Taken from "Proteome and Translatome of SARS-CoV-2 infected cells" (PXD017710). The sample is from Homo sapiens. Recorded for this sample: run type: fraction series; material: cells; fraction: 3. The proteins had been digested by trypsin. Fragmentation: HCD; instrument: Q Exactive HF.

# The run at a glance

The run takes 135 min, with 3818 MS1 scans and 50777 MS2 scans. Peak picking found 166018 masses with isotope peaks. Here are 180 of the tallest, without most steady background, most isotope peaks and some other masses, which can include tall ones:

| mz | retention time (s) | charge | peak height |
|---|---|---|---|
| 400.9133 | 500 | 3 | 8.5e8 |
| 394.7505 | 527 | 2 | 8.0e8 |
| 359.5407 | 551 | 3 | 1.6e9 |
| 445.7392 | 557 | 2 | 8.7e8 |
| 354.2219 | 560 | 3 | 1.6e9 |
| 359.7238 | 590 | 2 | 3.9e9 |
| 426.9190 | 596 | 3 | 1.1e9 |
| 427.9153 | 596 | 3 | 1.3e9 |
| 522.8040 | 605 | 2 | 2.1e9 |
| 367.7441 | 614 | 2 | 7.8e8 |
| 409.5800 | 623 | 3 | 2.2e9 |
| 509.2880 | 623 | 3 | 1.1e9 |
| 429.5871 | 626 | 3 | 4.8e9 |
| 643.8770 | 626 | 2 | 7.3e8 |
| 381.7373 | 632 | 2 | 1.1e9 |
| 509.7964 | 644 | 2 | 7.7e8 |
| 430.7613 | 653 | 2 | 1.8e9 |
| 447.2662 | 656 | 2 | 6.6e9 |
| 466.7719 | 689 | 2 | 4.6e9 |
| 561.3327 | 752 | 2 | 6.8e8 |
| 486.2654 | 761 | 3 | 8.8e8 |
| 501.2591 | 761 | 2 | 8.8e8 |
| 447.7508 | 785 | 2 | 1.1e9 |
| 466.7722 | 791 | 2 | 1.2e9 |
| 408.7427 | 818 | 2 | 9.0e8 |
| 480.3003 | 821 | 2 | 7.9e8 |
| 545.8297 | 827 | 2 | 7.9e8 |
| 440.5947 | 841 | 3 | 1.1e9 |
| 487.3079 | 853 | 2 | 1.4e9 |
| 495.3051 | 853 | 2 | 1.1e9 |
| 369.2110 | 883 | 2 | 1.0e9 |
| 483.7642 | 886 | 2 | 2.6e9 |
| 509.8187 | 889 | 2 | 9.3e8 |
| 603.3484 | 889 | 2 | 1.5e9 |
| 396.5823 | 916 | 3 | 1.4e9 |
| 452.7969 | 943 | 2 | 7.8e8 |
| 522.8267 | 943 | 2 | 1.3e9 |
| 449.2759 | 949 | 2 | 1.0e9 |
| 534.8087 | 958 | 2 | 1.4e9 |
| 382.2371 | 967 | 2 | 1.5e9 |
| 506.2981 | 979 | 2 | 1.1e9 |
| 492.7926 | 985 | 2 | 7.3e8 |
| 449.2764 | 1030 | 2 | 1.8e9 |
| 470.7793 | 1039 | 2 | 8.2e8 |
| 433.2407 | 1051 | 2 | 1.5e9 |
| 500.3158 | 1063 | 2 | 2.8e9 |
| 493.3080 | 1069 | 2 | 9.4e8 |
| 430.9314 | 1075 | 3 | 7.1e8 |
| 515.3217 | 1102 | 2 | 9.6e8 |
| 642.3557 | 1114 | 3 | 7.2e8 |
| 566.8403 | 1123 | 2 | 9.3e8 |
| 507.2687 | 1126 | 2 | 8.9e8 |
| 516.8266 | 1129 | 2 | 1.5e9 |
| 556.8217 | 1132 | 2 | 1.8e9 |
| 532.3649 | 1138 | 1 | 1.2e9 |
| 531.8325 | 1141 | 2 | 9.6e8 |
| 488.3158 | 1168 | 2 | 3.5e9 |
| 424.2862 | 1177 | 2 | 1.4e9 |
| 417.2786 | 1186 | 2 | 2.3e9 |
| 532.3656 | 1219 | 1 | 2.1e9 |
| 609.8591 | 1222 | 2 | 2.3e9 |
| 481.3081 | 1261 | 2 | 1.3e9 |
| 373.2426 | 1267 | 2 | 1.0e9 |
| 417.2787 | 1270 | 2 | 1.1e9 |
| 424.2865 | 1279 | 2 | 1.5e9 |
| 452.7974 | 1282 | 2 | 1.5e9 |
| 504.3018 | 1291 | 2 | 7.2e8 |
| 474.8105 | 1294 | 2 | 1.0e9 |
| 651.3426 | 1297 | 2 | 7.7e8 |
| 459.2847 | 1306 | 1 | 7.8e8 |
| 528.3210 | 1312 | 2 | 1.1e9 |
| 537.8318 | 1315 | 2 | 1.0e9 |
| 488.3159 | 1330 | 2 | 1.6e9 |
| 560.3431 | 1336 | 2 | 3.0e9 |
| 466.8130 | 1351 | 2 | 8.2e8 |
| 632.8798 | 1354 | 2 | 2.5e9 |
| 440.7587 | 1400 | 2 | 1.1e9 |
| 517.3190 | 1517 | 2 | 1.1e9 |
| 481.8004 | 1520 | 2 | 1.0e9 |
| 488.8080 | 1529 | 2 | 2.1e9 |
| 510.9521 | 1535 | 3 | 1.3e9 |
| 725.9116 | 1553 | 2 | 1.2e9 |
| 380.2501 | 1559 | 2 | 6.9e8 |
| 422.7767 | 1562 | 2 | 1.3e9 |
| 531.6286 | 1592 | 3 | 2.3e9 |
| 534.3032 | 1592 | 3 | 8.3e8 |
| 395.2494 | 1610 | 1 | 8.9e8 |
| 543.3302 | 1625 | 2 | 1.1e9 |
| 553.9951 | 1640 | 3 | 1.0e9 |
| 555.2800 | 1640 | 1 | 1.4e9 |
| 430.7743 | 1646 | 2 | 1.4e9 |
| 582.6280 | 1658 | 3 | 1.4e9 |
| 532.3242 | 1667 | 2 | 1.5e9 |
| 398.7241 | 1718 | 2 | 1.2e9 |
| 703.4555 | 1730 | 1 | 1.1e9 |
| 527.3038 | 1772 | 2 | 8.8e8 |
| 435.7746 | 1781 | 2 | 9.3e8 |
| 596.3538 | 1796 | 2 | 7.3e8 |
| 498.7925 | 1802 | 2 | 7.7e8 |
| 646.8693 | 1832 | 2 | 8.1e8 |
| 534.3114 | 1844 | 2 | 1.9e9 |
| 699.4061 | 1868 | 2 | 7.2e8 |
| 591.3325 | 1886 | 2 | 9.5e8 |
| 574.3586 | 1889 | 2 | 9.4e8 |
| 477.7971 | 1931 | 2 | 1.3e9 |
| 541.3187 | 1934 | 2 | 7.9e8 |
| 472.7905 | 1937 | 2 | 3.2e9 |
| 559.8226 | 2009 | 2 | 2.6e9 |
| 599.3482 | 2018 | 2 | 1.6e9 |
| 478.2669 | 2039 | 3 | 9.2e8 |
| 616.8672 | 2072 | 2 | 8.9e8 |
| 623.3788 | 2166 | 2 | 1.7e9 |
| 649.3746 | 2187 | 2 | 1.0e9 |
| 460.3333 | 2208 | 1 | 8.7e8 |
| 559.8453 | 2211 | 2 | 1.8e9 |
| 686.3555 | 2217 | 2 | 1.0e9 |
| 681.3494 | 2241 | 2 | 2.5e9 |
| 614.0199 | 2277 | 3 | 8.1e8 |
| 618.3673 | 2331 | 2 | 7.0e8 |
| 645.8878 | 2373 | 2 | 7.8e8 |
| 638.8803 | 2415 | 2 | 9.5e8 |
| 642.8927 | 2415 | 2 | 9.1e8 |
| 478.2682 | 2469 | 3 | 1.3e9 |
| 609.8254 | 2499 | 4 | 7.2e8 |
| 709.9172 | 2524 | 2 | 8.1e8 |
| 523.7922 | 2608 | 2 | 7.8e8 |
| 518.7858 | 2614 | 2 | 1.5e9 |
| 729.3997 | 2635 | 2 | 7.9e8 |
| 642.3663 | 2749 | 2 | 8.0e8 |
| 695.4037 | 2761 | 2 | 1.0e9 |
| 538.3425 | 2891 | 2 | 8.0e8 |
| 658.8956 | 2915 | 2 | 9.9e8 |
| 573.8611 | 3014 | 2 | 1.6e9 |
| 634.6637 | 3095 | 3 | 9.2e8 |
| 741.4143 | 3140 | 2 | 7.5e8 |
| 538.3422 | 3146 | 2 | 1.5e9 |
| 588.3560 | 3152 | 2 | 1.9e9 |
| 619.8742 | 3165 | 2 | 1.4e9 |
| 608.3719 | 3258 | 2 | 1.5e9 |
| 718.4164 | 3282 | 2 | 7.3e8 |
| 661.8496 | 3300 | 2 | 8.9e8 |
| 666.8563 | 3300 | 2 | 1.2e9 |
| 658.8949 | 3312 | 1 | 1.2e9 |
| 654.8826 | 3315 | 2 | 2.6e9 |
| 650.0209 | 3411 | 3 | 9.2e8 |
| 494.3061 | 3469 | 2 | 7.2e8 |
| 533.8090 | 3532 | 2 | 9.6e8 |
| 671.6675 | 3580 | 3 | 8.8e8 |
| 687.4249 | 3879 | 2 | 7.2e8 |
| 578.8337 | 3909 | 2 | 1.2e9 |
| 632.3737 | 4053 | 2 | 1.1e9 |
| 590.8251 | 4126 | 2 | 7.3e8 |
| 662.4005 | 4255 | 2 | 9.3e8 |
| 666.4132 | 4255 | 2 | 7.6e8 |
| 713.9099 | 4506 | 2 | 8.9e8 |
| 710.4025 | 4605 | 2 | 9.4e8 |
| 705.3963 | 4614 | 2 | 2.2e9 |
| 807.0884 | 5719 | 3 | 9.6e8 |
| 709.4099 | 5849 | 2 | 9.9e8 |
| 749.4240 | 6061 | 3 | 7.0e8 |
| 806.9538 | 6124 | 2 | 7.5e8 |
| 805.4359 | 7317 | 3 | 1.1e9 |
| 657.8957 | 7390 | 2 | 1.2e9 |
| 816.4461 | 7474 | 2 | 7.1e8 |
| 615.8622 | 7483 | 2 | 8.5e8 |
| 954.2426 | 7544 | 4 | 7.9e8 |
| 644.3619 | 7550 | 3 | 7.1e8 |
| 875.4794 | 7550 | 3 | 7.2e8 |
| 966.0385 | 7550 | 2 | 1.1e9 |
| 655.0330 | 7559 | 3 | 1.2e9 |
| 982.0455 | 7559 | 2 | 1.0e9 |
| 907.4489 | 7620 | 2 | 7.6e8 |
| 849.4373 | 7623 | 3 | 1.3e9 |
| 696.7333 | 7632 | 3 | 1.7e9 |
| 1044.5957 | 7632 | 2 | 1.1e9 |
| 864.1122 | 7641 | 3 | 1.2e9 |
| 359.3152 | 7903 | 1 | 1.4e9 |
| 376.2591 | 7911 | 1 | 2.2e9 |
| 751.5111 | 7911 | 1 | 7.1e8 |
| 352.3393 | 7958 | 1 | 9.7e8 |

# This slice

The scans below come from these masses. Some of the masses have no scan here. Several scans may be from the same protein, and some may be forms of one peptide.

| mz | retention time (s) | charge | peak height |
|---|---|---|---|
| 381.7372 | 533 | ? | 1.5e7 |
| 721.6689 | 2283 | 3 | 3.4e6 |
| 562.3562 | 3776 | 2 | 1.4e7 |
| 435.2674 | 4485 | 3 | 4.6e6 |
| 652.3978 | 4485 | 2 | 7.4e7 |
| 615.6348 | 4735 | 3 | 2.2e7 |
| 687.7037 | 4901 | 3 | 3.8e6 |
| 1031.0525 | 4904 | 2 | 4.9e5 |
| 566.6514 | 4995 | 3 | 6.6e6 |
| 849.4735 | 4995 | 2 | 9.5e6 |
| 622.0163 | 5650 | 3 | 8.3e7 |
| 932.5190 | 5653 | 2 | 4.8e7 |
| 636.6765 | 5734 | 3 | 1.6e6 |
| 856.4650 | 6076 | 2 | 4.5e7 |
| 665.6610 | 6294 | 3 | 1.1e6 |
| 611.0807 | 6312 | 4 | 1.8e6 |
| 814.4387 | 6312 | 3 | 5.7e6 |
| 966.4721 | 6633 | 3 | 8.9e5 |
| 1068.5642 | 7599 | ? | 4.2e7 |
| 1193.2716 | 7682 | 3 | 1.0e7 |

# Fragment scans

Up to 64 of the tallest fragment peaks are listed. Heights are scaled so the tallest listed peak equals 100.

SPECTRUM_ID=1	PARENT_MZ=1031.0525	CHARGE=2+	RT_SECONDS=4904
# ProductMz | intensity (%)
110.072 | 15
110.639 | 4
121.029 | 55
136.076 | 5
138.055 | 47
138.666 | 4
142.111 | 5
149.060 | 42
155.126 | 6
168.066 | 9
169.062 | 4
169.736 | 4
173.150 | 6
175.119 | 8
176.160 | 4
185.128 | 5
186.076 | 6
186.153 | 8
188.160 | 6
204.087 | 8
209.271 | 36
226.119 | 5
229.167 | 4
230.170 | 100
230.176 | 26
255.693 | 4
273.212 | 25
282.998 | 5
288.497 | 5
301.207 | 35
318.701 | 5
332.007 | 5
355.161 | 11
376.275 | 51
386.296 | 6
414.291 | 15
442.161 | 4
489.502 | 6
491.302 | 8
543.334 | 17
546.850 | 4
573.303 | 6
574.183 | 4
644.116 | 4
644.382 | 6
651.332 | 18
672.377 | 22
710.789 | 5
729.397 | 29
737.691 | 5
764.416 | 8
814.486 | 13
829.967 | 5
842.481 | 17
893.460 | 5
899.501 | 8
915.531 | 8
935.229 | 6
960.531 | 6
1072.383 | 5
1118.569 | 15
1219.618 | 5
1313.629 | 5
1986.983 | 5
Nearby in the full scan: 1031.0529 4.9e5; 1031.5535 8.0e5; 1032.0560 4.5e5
Leading candidate: [+229.1629]-ALEEGLTPQEIC[+57.0215]DK[+229.1629] (99%)
From: Methionine--tRNA ligase, cytoplasmic (MARS1, P56192)
Peak annotations: 230.170: tag ion; 376.275: y1+; 301.207: b1+; 729.397: b5+; 273.212: a1+; 672.377: b4+; 651.332: y3+; 842.481: b6+; 543.334: b3+; 414.291: b2+; 1118.569: y7+; 814.486: a6+; 355.161: PQE internal; 491.302: y2+; 764.416: y4+; 386.296: a2+; 644.382: a4+; 1219.618: y8+; 893.460: y5+

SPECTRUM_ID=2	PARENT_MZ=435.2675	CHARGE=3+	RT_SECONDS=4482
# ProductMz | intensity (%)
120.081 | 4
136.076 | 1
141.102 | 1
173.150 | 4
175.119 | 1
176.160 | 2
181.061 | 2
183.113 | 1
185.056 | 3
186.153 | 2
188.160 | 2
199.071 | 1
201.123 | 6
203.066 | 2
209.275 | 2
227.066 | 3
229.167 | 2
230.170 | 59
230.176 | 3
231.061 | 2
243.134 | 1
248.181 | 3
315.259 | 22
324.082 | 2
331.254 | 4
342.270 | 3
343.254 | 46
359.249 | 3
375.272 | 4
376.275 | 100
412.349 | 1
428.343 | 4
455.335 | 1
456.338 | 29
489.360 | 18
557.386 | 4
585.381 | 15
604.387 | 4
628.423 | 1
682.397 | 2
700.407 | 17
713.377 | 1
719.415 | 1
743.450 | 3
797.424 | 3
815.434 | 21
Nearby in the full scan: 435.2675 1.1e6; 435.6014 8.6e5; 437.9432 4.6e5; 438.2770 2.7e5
Leading candidate: [+229.1629]-ILEDDLK[+229.1629] (99%)
From: ATP-binding cassette sub-family E member 1 (ABCE1, P61221)
Peak annotations: 376.275: y1+; 230.170: tag ion; 343.254: b1+; 456.338: b2+; 315.259: a1+; 815.434: b5+; 489.360: y2+; 700.407: b4+; 585.381: b3+; 428.343: a2+; 557.386: a3+; 604.387: y3+; 797.424: b5-H2O+; 359.249: y1-NH3+; 231.061: DD internal; 682.397: b4-H2O+; 203.066: DD-CO internal; 719.415: y4+; 243.134: LE internal

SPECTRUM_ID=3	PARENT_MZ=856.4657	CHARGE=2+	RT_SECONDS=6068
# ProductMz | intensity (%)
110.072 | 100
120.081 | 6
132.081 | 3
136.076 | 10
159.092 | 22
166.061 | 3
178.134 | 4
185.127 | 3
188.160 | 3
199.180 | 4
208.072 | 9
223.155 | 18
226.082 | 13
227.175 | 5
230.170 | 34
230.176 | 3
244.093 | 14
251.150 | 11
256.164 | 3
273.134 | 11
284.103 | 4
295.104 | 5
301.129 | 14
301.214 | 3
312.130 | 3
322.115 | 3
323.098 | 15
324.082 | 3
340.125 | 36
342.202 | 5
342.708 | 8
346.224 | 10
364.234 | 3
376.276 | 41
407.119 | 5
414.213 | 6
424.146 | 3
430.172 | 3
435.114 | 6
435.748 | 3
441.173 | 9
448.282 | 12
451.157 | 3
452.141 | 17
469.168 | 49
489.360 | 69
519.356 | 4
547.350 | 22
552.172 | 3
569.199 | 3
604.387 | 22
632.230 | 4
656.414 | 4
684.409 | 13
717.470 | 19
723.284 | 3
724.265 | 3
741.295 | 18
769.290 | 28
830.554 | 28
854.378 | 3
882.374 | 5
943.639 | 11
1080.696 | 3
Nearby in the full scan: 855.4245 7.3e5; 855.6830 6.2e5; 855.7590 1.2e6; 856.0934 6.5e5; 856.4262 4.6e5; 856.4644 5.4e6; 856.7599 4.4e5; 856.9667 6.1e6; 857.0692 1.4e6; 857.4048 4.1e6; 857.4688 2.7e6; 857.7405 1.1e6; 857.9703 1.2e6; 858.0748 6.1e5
Leading candidate: unidentified

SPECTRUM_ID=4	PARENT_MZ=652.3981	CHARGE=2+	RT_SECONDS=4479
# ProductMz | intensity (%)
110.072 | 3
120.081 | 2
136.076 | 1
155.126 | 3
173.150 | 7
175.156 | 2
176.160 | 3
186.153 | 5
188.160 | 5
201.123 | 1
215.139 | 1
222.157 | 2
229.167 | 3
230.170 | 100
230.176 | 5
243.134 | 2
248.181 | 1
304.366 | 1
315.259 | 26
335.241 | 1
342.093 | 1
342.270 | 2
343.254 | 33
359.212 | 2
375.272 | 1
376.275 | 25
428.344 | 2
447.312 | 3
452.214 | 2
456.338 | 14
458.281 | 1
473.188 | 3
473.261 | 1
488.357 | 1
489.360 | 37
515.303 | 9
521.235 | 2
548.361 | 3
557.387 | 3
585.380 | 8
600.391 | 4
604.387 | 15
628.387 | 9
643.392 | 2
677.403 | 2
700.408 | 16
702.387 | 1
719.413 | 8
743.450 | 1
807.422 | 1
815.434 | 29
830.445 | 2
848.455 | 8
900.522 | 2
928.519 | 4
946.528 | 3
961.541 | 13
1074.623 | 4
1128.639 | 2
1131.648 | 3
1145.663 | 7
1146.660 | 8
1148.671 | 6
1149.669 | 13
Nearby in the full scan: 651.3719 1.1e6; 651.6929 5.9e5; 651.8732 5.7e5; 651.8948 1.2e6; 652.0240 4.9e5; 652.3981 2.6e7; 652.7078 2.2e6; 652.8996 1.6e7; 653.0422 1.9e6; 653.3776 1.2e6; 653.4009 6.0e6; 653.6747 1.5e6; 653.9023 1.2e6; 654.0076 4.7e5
Same neutral mass as scan 2, in a different charge state and at about the same time. Shared peaks include scan 2's b2+, b3+, b4+, b5+, y1+, y2+, y3+ and y4+.
Leading candidate: [+229.1629]-ILEDDLK[+229.1629] (99%)
From: ATP-binding cassette sub-family E member 1 (ABCE1, P61221)
Peak annotations: 230.170: tag ion; 489.360: y2+; 343.254: b1+; 815.434: b5+; 315.259: a1+; 376.275: y1+; 700.408: b4+; 604.387: y3+; 456.338: b2+; 961.541: y6+; 585.380: b3+; 848.455: y5+; 719.413: y4+; 928.519: b6+; 473.188: LEDD internal; 557.387: a3+; 428.344: a2+; 243.134: LE internal; 830.445: y5-H2O+; 900.522: a6+; 643.392: prec-H2O++; 215.139: LE-CO internal; 702.387: y4-NH3+

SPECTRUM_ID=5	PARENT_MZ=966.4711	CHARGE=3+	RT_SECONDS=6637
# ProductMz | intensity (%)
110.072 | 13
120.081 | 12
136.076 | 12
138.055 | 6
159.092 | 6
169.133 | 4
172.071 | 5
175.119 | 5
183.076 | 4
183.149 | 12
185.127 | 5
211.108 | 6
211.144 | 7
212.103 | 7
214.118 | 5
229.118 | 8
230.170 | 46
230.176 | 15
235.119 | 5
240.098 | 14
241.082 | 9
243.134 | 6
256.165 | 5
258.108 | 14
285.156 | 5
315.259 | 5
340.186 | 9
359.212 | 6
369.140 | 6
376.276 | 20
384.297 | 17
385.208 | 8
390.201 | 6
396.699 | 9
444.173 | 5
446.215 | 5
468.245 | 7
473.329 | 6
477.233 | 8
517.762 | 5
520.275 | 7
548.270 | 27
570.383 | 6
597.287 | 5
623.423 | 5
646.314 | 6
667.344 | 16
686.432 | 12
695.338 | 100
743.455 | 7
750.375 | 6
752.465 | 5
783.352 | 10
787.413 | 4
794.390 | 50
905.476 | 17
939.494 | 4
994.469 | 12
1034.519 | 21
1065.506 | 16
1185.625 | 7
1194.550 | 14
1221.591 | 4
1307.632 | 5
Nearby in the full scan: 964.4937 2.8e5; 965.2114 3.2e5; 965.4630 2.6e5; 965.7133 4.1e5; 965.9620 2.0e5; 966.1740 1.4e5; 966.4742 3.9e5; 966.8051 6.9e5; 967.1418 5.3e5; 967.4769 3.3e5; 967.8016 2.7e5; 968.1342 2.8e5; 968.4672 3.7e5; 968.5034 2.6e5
Leading candidate: [+229.1629]-C[+57.0215]SAFPLEQEADLIEAAEPGGPHSSR (99%)
From: Ankyrin repeat and LEM domain-containing protein 2 (ANKLE2, Q86XL3)
Peak annotations: 695.338: b4+; 794.390: y8+; 230.170: tag ion; 548.270: b3+; 1034.519: b7+; 905.476: b6+; 667.344: a4+; 1065.506: y11+; 1194.550: y12+; 240.098: EQ-H2O internal; 258.108: EQ internal; 110.072: imm H; 120.081: imm F; 994.469: y10+; 183.149: PL-CO internal; 340.186: PLE internal; 229.118: DL internal; 477.233: b2+; 385.208: IEAA internal; 468.245: PLEQ internal; 211.144: PL internal; 212.103: PGG internal; 520.275: a3+; 243.134: LE internal; 390.201: b1+; 175.119: y1+; 597.287: PLEQE internal; 1307.632: y13+; 446.215: PGGPH internal; 235.119: PH internal; 444.173: QEAD internal

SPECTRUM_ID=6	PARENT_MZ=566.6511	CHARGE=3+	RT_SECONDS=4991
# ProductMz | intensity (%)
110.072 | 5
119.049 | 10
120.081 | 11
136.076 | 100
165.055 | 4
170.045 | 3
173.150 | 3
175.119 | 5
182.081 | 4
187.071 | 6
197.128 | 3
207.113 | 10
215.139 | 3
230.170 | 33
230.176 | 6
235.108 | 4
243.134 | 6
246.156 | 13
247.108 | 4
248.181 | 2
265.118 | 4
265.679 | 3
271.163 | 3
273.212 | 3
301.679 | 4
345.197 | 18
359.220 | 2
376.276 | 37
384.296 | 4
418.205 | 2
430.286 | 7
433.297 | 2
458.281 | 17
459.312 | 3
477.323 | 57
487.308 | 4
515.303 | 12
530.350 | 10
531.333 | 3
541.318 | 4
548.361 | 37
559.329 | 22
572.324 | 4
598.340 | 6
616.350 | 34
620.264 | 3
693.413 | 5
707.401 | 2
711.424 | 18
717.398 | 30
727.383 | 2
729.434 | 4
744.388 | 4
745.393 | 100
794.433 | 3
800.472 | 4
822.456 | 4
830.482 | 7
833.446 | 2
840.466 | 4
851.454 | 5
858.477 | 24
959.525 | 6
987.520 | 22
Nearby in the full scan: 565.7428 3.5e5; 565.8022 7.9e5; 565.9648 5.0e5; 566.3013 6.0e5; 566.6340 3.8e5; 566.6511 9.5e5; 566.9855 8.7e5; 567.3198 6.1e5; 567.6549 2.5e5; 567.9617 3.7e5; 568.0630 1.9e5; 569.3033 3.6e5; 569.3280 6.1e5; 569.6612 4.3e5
Leading candidate: [+229.1629]-DLTGELEYATK[+229.1629] (99%)
From: PITH domain-containing protein 1 (PITHD1, Q9GZP4)
Peak annotations: 745.393: b5+; 136.076: imm Y; 477.323: y2+; 376.276: y1+; 548.361: y3+; 616.350: b4+; 230.170: tag ion; 717.398: a5+; 858.477: b6+; 987.520: b7+; 559.329: b3+; 345.197: b1+; 711.424: y4+; 458.281: b2+; 530.350: y3-H2O+; 207.113: YA-CO internal; 830.482: a6+; 430.286: a2+; 598.340: b4-H2O+; 243.134: EL internal; 959.525: a7+; 187.071: GE internal; 693.413: y4-H2O+; 822.456: y5-H2O+; 840.466: y5+; 541.318: b3-H2O+; 235.108: YA internal; 459.312: y2-H2O+; 215.139: LT internal; 265.679: y3-H2O++; 197.128: LT-H2O internal; 531.333: a3+; 727.383: b5-H2O+

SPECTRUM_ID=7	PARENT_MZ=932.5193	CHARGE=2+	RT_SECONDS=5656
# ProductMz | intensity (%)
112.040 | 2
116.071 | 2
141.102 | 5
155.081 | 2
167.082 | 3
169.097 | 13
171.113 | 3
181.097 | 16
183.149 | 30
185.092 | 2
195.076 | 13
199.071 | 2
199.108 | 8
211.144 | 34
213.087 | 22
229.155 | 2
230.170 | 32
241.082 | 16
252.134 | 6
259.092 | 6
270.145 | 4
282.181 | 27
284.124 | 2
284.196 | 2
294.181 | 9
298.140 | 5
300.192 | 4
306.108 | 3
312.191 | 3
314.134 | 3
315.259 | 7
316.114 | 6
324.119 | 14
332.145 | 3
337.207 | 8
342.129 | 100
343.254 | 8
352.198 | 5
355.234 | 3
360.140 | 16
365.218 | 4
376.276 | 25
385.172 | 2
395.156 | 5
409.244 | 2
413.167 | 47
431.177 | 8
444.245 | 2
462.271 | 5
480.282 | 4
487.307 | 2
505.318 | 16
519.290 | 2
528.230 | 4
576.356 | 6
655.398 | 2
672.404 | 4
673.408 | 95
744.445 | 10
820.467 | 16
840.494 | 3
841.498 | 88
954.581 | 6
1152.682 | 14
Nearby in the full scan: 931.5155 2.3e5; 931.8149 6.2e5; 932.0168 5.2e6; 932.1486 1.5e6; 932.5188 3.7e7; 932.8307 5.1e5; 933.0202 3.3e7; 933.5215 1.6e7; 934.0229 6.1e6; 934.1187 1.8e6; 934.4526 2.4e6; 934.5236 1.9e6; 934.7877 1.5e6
Leading candidate: [+42.0106]-SETAPLAPTIPAPAEK[+229.1629] (99%)
From: Histone H1.3 (H1-3, P16402)
Peak annotations: 342.129: b3-H2O+; 673.408: y4+; 841.498: y6+; 413.167: b4-H2O+; 211.144: PL internal; 230.170: tag ion; 183.149: PL-CO internal; 282.181: APL internal; 376.276: y1+; 505.318: y2+; 360.140: b3+; 181.097: PT-H2O internal; 241.082: b2-H2O+; 1152.682: y9+; 169.097: AP internal; 744.445: y5+; 294.181: PTI-H2O internal; 431.177: b4+; 199.108: PT internal; 259.092: b2+; 576.356: y3+; 252.134: TAP-H2O internal; 954.581: y7+; 141.102: AP-CO internal; 298.140: PAE internal; 270.145: TAP internal; 528.230: b5+; 480.282: PLAPT internal; 171.113: PT-CO internal; 332.145: a3+; 312.191: PTI internal; 655.398: y4-H2O+; 409.244: PTIP internal; 487.307: y2-H2O+

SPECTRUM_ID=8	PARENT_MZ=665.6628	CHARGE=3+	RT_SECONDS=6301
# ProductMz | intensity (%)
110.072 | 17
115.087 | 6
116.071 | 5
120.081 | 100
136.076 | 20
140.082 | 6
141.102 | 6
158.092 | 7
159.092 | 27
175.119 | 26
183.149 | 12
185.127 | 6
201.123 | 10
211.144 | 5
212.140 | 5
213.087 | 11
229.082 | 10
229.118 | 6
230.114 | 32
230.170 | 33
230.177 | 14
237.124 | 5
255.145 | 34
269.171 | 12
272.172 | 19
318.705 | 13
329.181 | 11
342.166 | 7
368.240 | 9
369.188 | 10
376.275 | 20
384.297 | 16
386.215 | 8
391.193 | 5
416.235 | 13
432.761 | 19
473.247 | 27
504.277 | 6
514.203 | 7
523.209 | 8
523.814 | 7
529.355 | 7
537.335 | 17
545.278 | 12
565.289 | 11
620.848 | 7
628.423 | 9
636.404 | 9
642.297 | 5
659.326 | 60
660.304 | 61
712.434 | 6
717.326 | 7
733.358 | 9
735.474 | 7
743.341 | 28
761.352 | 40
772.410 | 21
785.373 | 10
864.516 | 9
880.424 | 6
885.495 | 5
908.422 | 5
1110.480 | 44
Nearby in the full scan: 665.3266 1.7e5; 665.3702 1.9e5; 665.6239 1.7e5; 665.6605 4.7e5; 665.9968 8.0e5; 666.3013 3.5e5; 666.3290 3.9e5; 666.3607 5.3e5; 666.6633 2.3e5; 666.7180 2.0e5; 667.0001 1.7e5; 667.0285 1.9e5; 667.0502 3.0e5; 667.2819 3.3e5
Leading candidate: [+229.1629]-GEEDTFSDLIWSNPR (99%)
From: Ankyrin repeat and LEM domain-containing protein 2 (ANKLE2, Q86XL3)
Peak annotations: 120.081: imm F; 660.304: b4+; 659.326: y5+; 1110.480: b8+; 761.352: b5+; 255.145: y2-NH3+; 230.170: tag ion; 743.341: b5-H2O+; 159.092: imm W; 473.247: y4+; 175.119: y1+; 772.410: y6+; 272.172: y2+; 416.235: b2+; 545.278: b3+; 369.188: y3-NH3+; 201.123: DL-CO internal; 733.358: a5+; 386.215: y3+; 158.092: y1-NH3+; 229.118: DL internal; 880.424: a6+; 885.495: y7+; 642.297: b4-H2O+; 908.422: b6+; 237.124: y4++

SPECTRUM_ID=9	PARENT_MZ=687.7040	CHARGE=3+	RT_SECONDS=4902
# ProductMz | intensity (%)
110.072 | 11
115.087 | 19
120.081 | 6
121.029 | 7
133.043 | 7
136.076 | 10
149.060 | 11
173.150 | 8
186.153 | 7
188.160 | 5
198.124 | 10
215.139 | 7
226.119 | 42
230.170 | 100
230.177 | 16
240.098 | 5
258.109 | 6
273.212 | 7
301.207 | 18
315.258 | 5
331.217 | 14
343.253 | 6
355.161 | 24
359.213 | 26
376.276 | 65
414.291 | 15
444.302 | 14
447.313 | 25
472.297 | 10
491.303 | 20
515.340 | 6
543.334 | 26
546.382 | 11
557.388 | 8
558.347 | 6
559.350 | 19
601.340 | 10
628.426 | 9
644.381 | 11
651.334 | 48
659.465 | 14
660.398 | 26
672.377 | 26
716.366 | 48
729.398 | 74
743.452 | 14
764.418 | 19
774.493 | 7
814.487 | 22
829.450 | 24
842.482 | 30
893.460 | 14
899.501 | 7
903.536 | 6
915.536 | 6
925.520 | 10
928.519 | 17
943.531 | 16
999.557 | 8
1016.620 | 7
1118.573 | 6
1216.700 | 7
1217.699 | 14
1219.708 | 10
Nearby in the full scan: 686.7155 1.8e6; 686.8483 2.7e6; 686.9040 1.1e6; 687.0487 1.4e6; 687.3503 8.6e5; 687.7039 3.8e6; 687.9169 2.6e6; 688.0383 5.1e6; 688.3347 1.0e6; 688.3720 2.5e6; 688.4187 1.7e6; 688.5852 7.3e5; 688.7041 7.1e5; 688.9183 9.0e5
Same neutral mass as scan 1, at another charge and at about the same time. Recurring here: that scan's b5+, b6+, y1+, y2+, y3+, y4+, y5+ and y7+.
Leading candidate: [+229.1629]-ALEEGLTPQEIC[+57.0215]DK[+229.1629] (99%)
From: Methionine--tRNA ligase, cytoplasmic (MARS1, P56192)
Peak annotations: 230.170: tag ion; 729.398: b5+; 376.276: y1+; 651.334: y3+; 842.482: b6+; 543.334: b3+; 672.377: b4+; 355.161: PQE internal; 814.487: a6+; 491.303: y2+; 764.418: y4+; 301.207: b1+; 943.531: b7+; 414.291: b2+; 893.460: y5+; 644.381: a4+; 925.520: b7-H2O+; 273.212: a1+; 133.043: imm C(cam); 915.536: a7+; 1118.573: y7+; 515.340: a3+

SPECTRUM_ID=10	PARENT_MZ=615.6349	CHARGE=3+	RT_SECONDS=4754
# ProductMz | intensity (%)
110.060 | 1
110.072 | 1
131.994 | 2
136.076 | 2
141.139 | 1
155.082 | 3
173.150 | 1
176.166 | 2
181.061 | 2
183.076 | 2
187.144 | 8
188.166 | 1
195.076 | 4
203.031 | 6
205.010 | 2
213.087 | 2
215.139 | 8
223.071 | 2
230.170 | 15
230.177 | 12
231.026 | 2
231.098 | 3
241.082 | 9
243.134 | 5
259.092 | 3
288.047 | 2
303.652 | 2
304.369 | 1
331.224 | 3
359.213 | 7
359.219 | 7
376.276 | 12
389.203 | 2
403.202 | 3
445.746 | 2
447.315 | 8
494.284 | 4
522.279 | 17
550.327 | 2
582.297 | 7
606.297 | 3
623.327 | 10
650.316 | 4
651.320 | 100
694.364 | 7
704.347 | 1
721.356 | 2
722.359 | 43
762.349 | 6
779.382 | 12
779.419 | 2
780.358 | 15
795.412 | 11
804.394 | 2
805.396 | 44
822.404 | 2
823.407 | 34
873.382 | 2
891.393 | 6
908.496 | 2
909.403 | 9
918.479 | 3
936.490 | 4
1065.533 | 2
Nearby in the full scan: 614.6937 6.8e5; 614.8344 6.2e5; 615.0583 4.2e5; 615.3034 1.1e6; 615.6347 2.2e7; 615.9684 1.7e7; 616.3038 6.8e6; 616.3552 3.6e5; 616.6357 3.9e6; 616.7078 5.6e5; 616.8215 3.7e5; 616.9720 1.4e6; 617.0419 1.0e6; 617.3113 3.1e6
Leading candidate: no peptide assigned

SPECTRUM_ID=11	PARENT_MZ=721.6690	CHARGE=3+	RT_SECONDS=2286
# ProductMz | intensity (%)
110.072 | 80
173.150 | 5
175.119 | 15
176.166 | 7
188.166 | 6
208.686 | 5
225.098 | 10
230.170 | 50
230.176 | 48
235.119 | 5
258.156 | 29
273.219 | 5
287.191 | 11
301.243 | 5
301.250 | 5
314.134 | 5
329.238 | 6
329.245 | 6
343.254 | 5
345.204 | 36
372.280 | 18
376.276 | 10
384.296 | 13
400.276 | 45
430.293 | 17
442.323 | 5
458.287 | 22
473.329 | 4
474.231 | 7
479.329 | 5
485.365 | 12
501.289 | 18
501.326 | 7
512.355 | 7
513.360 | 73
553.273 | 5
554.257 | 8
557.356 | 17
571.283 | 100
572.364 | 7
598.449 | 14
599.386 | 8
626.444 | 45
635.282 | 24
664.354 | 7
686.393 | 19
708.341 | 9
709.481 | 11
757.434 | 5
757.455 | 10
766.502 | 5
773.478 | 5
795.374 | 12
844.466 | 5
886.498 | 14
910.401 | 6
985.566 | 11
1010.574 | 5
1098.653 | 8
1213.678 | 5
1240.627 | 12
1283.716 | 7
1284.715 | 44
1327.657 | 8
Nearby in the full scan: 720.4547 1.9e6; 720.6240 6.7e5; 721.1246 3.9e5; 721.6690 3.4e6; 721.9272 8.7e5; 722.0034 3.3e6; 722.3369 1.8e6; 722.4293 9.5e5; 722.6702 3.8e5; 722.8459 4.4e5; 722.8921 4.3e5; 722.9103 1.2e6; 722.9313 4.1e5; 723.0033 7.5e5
Leading candidate: [+229.1629]-GIIIM[+15.9949]GEDDDSHPSEM[+15.9949]R (90%)
From: PITH domain-containing protein 1 (PITHD1, Q9GZP4)
Peak annotations: 571.283: y5-CH4SO+; 110.072: imm H; 513.360: b3+; 230.170: tag ion; 400.276: b2+; 626.444: b4+; 258.156: y2-CH4SO+; 635.282: y5+; 372.280: a2+; 175.119: y1+; 598.449: a4+; 1240.627: b10-CH4SO+; 795.374: y7-CH4SO+; 485.365: a3+; 287.191: b1+; 709.481: b5-CH4SO+; 708.341: y6-CH4SO+; 1327.657: b11-CH4SO+; 474.231: y4-CH4SO+; 910.401: y8-CH4SO+; 1010.574: b8-CH4SO+; 314.134: PSE internal; 773.478: b5+; 766.502: b6-CH4SO+

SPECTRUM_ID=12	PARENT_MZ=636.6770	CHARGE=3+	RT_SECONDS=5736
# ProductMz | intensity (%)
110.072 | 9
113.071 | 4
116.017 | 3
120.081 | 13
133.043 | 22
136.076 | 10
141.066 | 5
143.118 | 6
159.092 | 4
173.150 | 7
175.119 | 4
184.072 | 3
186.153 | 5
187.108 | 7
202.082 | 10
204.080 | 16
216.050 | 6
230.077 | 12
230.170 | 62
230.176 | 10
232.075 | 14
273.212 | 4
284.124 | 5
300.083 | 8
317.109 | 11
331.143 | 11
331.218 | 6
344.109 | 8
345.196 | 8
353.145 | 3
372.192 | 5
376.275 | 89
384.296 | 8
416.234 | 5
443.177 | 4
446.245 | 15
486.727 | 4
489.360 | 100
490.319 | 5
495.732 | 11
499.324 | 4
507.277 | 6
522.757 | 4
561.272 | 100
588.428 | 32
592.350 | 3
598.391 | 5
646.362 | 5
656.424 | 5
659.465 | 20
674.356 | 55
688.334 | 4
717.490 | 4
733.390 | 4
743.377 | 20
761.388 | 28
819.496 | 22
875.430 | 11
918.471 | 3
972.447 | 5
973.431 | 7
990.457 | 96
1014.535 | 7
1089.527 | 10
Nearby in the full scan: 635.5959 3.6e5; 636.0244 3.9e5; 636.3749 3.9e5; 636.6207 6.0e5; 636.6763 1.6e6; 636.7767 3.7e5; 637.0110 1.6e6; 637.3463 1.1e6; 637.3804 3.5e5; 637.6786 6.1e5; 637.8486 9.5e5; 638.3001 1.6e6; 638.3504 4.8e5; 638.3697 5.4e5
Leading candidate: [+229.1629]-TDDLSNDVC[+57.0215]AVLK[+229.1629] (99%)
From: Serine/threonine-protein kinase N2 (PKN2, Q16513)
Peak annotations: 561.272: b3+; 489.360: y2+; 990.457: b7+; 376.275: y1+; 230.170: tag ion; 674.356: b4+; 588.428: y3+; 761.388: b5+; 819.496: y5+; 133.043: imm C(cam); 659.465: y4+; 743.377: b5-H2O+; 204.080: C[+57.0215]A-CO internal; 446.245: b2+; 232.075: C[+57.0215]A internal; 230.077: ND internal; 317.109: SND internal; 875.430: b6+; 331.143: VC[+57.0215]A internal; 1089.527: b8+; 202.082: SN internal; 973.431: b7-NH3+; 331.218: b1+; 972.447: b7-H2O+; 646.362: a4+; 733.390: a5+; 184.072: SN-H2O internal

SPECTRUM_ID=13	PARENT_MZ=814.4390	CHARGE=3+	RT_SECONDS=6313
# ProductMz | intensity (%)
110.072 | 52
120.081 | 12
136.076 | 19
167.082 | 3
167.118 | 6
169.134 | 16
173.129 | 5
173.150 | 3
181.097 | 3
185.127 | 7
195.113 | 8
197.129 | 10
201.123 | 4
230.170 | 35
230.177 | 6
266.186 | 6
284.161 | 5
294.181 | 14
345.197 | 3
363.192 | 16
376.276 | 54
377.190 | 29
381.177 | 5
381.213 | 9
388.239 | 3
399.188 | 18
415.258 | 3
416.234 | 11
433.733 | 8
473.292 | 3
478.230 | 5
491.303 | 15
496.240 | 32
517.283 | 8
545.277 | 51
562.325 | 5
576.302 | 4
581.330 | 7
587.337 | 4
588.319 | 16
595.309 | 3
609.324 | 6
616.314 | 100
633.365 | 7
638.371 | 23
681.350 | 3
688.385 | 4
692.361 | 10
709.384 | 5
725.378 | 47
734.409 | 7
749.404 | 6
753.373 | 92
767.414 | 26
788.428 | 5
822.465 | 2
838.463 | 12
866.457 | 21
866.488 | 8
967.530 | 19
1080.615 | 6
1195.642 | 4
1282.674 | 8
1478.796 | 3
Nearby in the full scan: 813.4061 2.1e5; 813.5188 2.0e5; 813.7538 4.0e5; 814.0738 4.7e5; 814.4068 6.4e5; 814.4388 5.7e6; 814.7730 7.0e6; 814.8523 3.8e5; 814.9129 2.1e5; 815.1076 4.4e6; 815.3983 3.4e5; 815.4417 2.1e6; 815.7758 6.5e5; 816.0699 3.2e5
Leading candidate: [+229.1629]-GEEAHLPPVSDLTVEFDK[+229.1629] (99%)
From: Ankyrin repeat and LEM domain-containing protein 2 (ANKLE2, Q86XL3)
Peak annotations: 616.314: b4+; 753.373: b5+; 376.276: y1+; 110.072: imm H; 545.277: b3+; 725.378: a5+; 230.170: tag ion; 496.240: PPVSD internal; 377.190: b5++; 767.414: y4+; 638.371: y3+; 866.457: b6+; 967.530: y6+; 399.188: PVSD internal; 169.134: PV-CO internal; 588.319: a4+; 491.303: y2+; 294.181: PPV internal; 838.463: a6+; 120.081: imm F; 416.234: b2+; 197.129: PV internal; 381.213: PPVS internal; 1282.674: y9+; 195.113: PP internal; 517.283: a3+; 866.488: y5+; 433.733: b6++; 1080.615: y7+; 749.404: y4-H2O+; 167.118: PP-CO internal; 609.324: PPVSDL internal; 173.129: TV-CO internal; 284.161: PVS internal; 201.123: TV internal; 1195.642: y8+; 1478.796: y11+; 473.292: y2-H2O+; 681.350: b11++; 388.239: a2+

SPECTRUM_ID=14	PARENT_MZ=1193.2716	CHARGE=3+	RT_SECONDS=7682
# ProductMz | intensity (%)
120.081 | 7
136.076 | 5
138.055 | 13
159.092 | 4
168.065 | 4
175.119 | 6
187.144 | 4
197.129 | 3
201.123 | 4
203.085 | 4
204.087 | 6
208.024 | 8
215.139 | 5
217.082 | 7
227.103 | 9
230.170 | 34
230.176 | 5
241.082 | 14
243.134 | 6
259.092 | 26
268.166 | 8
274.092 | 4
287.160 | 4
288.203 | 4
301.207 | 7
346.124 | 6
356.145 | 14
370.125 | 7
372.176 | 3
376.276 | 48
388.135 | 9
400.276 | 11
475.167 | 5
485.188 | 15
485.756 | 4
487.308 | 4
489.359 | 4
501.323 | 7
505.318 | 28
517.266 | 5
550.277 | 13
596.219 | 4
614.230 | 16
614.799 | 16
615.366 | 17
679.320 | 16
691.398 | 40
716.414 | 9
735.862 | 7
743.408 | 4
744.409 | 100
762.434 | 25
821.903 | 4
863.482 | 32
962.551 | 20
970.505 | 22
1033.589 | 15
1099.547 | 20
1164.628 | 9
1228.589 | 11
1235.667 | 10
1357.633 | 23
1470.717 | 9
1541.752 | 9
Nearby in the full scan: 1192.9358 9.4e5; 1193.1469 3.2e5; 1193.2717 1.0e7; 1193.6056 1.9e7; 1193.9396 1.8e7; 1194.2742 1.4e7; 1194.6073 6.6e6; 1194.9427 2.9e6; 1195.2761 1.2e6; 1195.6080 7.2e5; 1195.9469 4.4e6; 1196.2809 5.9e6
Leading candidate: [+229.1629]-AVTNEPEEEELATLSEEEIAMAVTAWEK[+229.1629] (99%)
From: Methionine--tRNA ligase, cytoplasmic (MARS1, P56192)
Peak annotations: 744.409: b5+; 376.276: y1+; 691.398: y3+; 230.170: tag ion; 863.482: y5+; 505.318: y2+; 259.092: EE internal; 762.434: y4+; 1357.633: b10+; 970.505: b7+; 962.551: y6+; 1099.547: b8+; 615.366: b4+; 614.230: PEEEE internal; 485.188: EPEE internal; 1033.589: y7+; 356.145: EPE internal; 241.082: EE-H2O internal; 1228.589: b9+; 400.276: b2+; 1235.667: y9+; 716.414: a5+; 227.103: EP internal; 1164.628: y8+; 388.135: EEE internal; 1470.717: b11+; 1541.752: b12+; 501.323: b3+; 217.082: SE internal; 301.207: b1+; 370.125: EEE-H2O internal; 346.124: SEE internal; 243.134: EL internal; 215.139: TL internal; 475.167: SEEE internal; 201.123: VT internal; 159.092: imm W; 487.308: y2-H2O+; 187.144: TL-CO internal; 203.085: AM internal; 372.176: EEL internal; 197.129: TL-H2O internal

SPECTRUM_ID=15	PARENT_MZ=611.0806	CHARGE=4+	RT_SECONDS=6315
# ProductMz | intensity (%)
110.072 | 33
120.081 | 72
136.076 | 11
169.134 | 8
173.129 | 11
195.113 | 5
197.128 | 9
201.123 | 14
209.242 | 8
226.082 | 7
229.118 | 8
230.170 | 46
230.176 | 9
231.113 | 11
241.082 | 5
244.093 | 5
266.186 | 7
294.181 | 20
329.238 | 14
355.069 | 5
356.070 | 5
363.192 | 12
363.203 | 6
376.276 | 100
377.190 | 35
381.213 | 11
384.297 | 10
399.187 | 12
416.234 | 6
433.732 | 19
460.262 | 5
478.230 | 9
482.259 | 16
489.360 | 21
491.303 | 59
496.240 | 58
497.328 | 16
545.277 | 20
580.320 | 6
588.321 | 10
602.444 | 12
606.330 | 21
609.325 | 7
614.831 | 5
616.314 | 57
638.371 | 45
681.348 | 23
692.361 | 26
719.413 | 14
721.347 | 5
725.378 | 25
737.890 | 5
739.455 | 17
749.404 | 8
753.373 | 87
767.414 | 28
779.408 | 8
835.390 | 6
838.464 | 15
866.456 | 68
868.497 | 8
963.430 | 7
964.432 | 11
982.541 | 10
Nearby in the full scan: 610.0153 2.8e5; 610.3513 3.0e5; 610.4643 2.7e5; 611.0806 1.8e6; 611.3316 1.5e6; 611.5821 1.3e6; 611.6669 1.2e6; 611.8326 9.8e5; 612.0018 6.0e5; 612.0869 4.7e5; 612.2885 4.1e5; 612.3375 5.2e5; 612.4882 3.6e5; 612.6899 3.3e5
Same neutral mass as scan 13, in a different charge state and at about the same time. Shared peaks include that scan's b5++, b6+, b6++, b11++, y1+, y2+, y3+ and y4+.
Leading candidate: [+229.1629]-GEEAHLPPVSDLTVEFDK[+229.1629] (99%)
From: Ankyrin repeat and LEM domain-containing protein 2 (ANKLE2, Q86XL3)
Peak annotations: 376.276: y1+; 753.373: b5+; 120.081: imm F; 866.456: b6+; 491.303: y2+; 496.240: PPVSD internal; 616.314: b4+; 230.170: tag ion; 638.371: y3+; 377.190: b5++; 110.072: imm H; 767.414: y4+; 725.378: a5+; 681.348: b11++; 545.277: b3+; 294.181: PPV internal; 433.732: b6++; 482.259: b7++; 838.464: a6+; 201.123: TV internal; 399.187: PVSD internal; 173.129: TV-CO internal; 381.213: PPVS internal; 588.321: a4+; 197.128: PV internal; 169.134: PV-CO internal; 779.408: b13-H2O++; 749.404: y4-H2O+; 229.118: DL internal; 609.325: PPVSDL internal; 580.320: b9++; 416.234: b2+; 195.113: PP internal; 614.831: b10-H2O++; 737.890: b12++

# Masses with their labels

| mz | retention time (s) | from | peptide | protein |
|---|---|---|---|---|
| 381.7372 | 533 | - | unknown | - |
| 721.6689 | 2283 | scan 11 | [+229.1629]-GIIIM[+15.9949]GEDDDSHPSEM[+15.9949]R | PITHD1 |
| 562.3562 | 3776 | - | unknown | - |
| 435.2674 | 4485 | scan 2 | [+229.1629]-ILEDDLK[+229.1629] | ABCE1 |
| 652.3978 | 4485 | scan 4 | [+229.1629]-ILEDDLK[+229.1629] | ABCE1 |
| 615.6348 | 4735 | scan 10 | unknown | - |
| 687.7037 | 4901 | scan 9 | [+229.1629]-ALEEGLTPQEIC[+57.0215]DK[+229.1629] | MARS1 |
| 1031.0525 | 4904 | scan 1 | [+229.1629]-ALEEGLTPQEIC[+57.0215]DK[+229.1629] | MARS1 |
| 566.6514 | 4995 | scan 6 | [+229.1629]-DLTGELEYATK[+229.1629] | PITHD1 |
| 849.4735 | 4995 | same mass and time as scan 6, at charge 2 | [+229.1629]-DLTGELEYATK[+229.1629] | PITHD1 |
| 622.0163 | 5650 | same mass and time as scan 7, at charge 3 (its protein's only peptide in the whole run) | [+42.0106]-SETAPLAPTIPAPAEK[+229.1629] | H1-3 (rests on one peptide) |
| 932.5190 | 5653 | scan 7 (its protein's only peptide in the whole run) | [+42.0106]-SETAPLAPTIPAPAEK[+229.1629] | H1-3 (rests on one peptide) |
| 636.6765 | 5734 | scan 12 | [+229.1629]-TDDLSNDVC[+57.0215]AVLK[+229.1629] | PKN2 |
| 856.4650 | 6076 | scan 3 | unknown | - |
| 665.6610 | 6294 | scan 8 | [+229.1629]-GEEDTFSDLIWSNPR | ANKLE2 |
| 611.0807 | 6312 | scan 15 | [+229.1629]-GEEAHLPPVSDLTVEFDK[+229.1629] | ANKLE2 |
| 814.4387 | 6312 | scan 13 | [+229.1629]-GEEAHLPPVSDLTVEFDK[+229.1629] | ANKLE2 |
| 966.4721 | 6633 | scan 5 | [+229.1629]-C[+57.0215]SAFPLEQEADLIEAAEPGGPHSSR | ANKLE2 |
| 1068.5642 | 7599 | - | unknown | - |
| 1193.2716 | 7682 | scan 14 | [+229.1629]-AVTNEPEEEELATLSEEEIAMAVTAWEK[+229.1629] | MARS1 |

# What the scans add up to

- Scans 1, 9 and 14: 2 peptides of Methionine--tRNA ligase, cytoplasmic (MARS1, P56192). These scans cover residues 215-242 and 322-335 of its 900 residues.
- Scans 5, 8, 13 and 15: 3 peptides of Ankyrin repeat and LEM domain-containing protein 2 (ANKLE2, Q86XL3). These scans cover residues 320-334, 674-698 and 721-738 of its 938 residues.
- Scans 6 and 11: 2 peptides of PITH domain-containing protein 1 (PITHD1, Q9GZP4). These scans cover residues 90-106 and 132-142 of its 211 residues.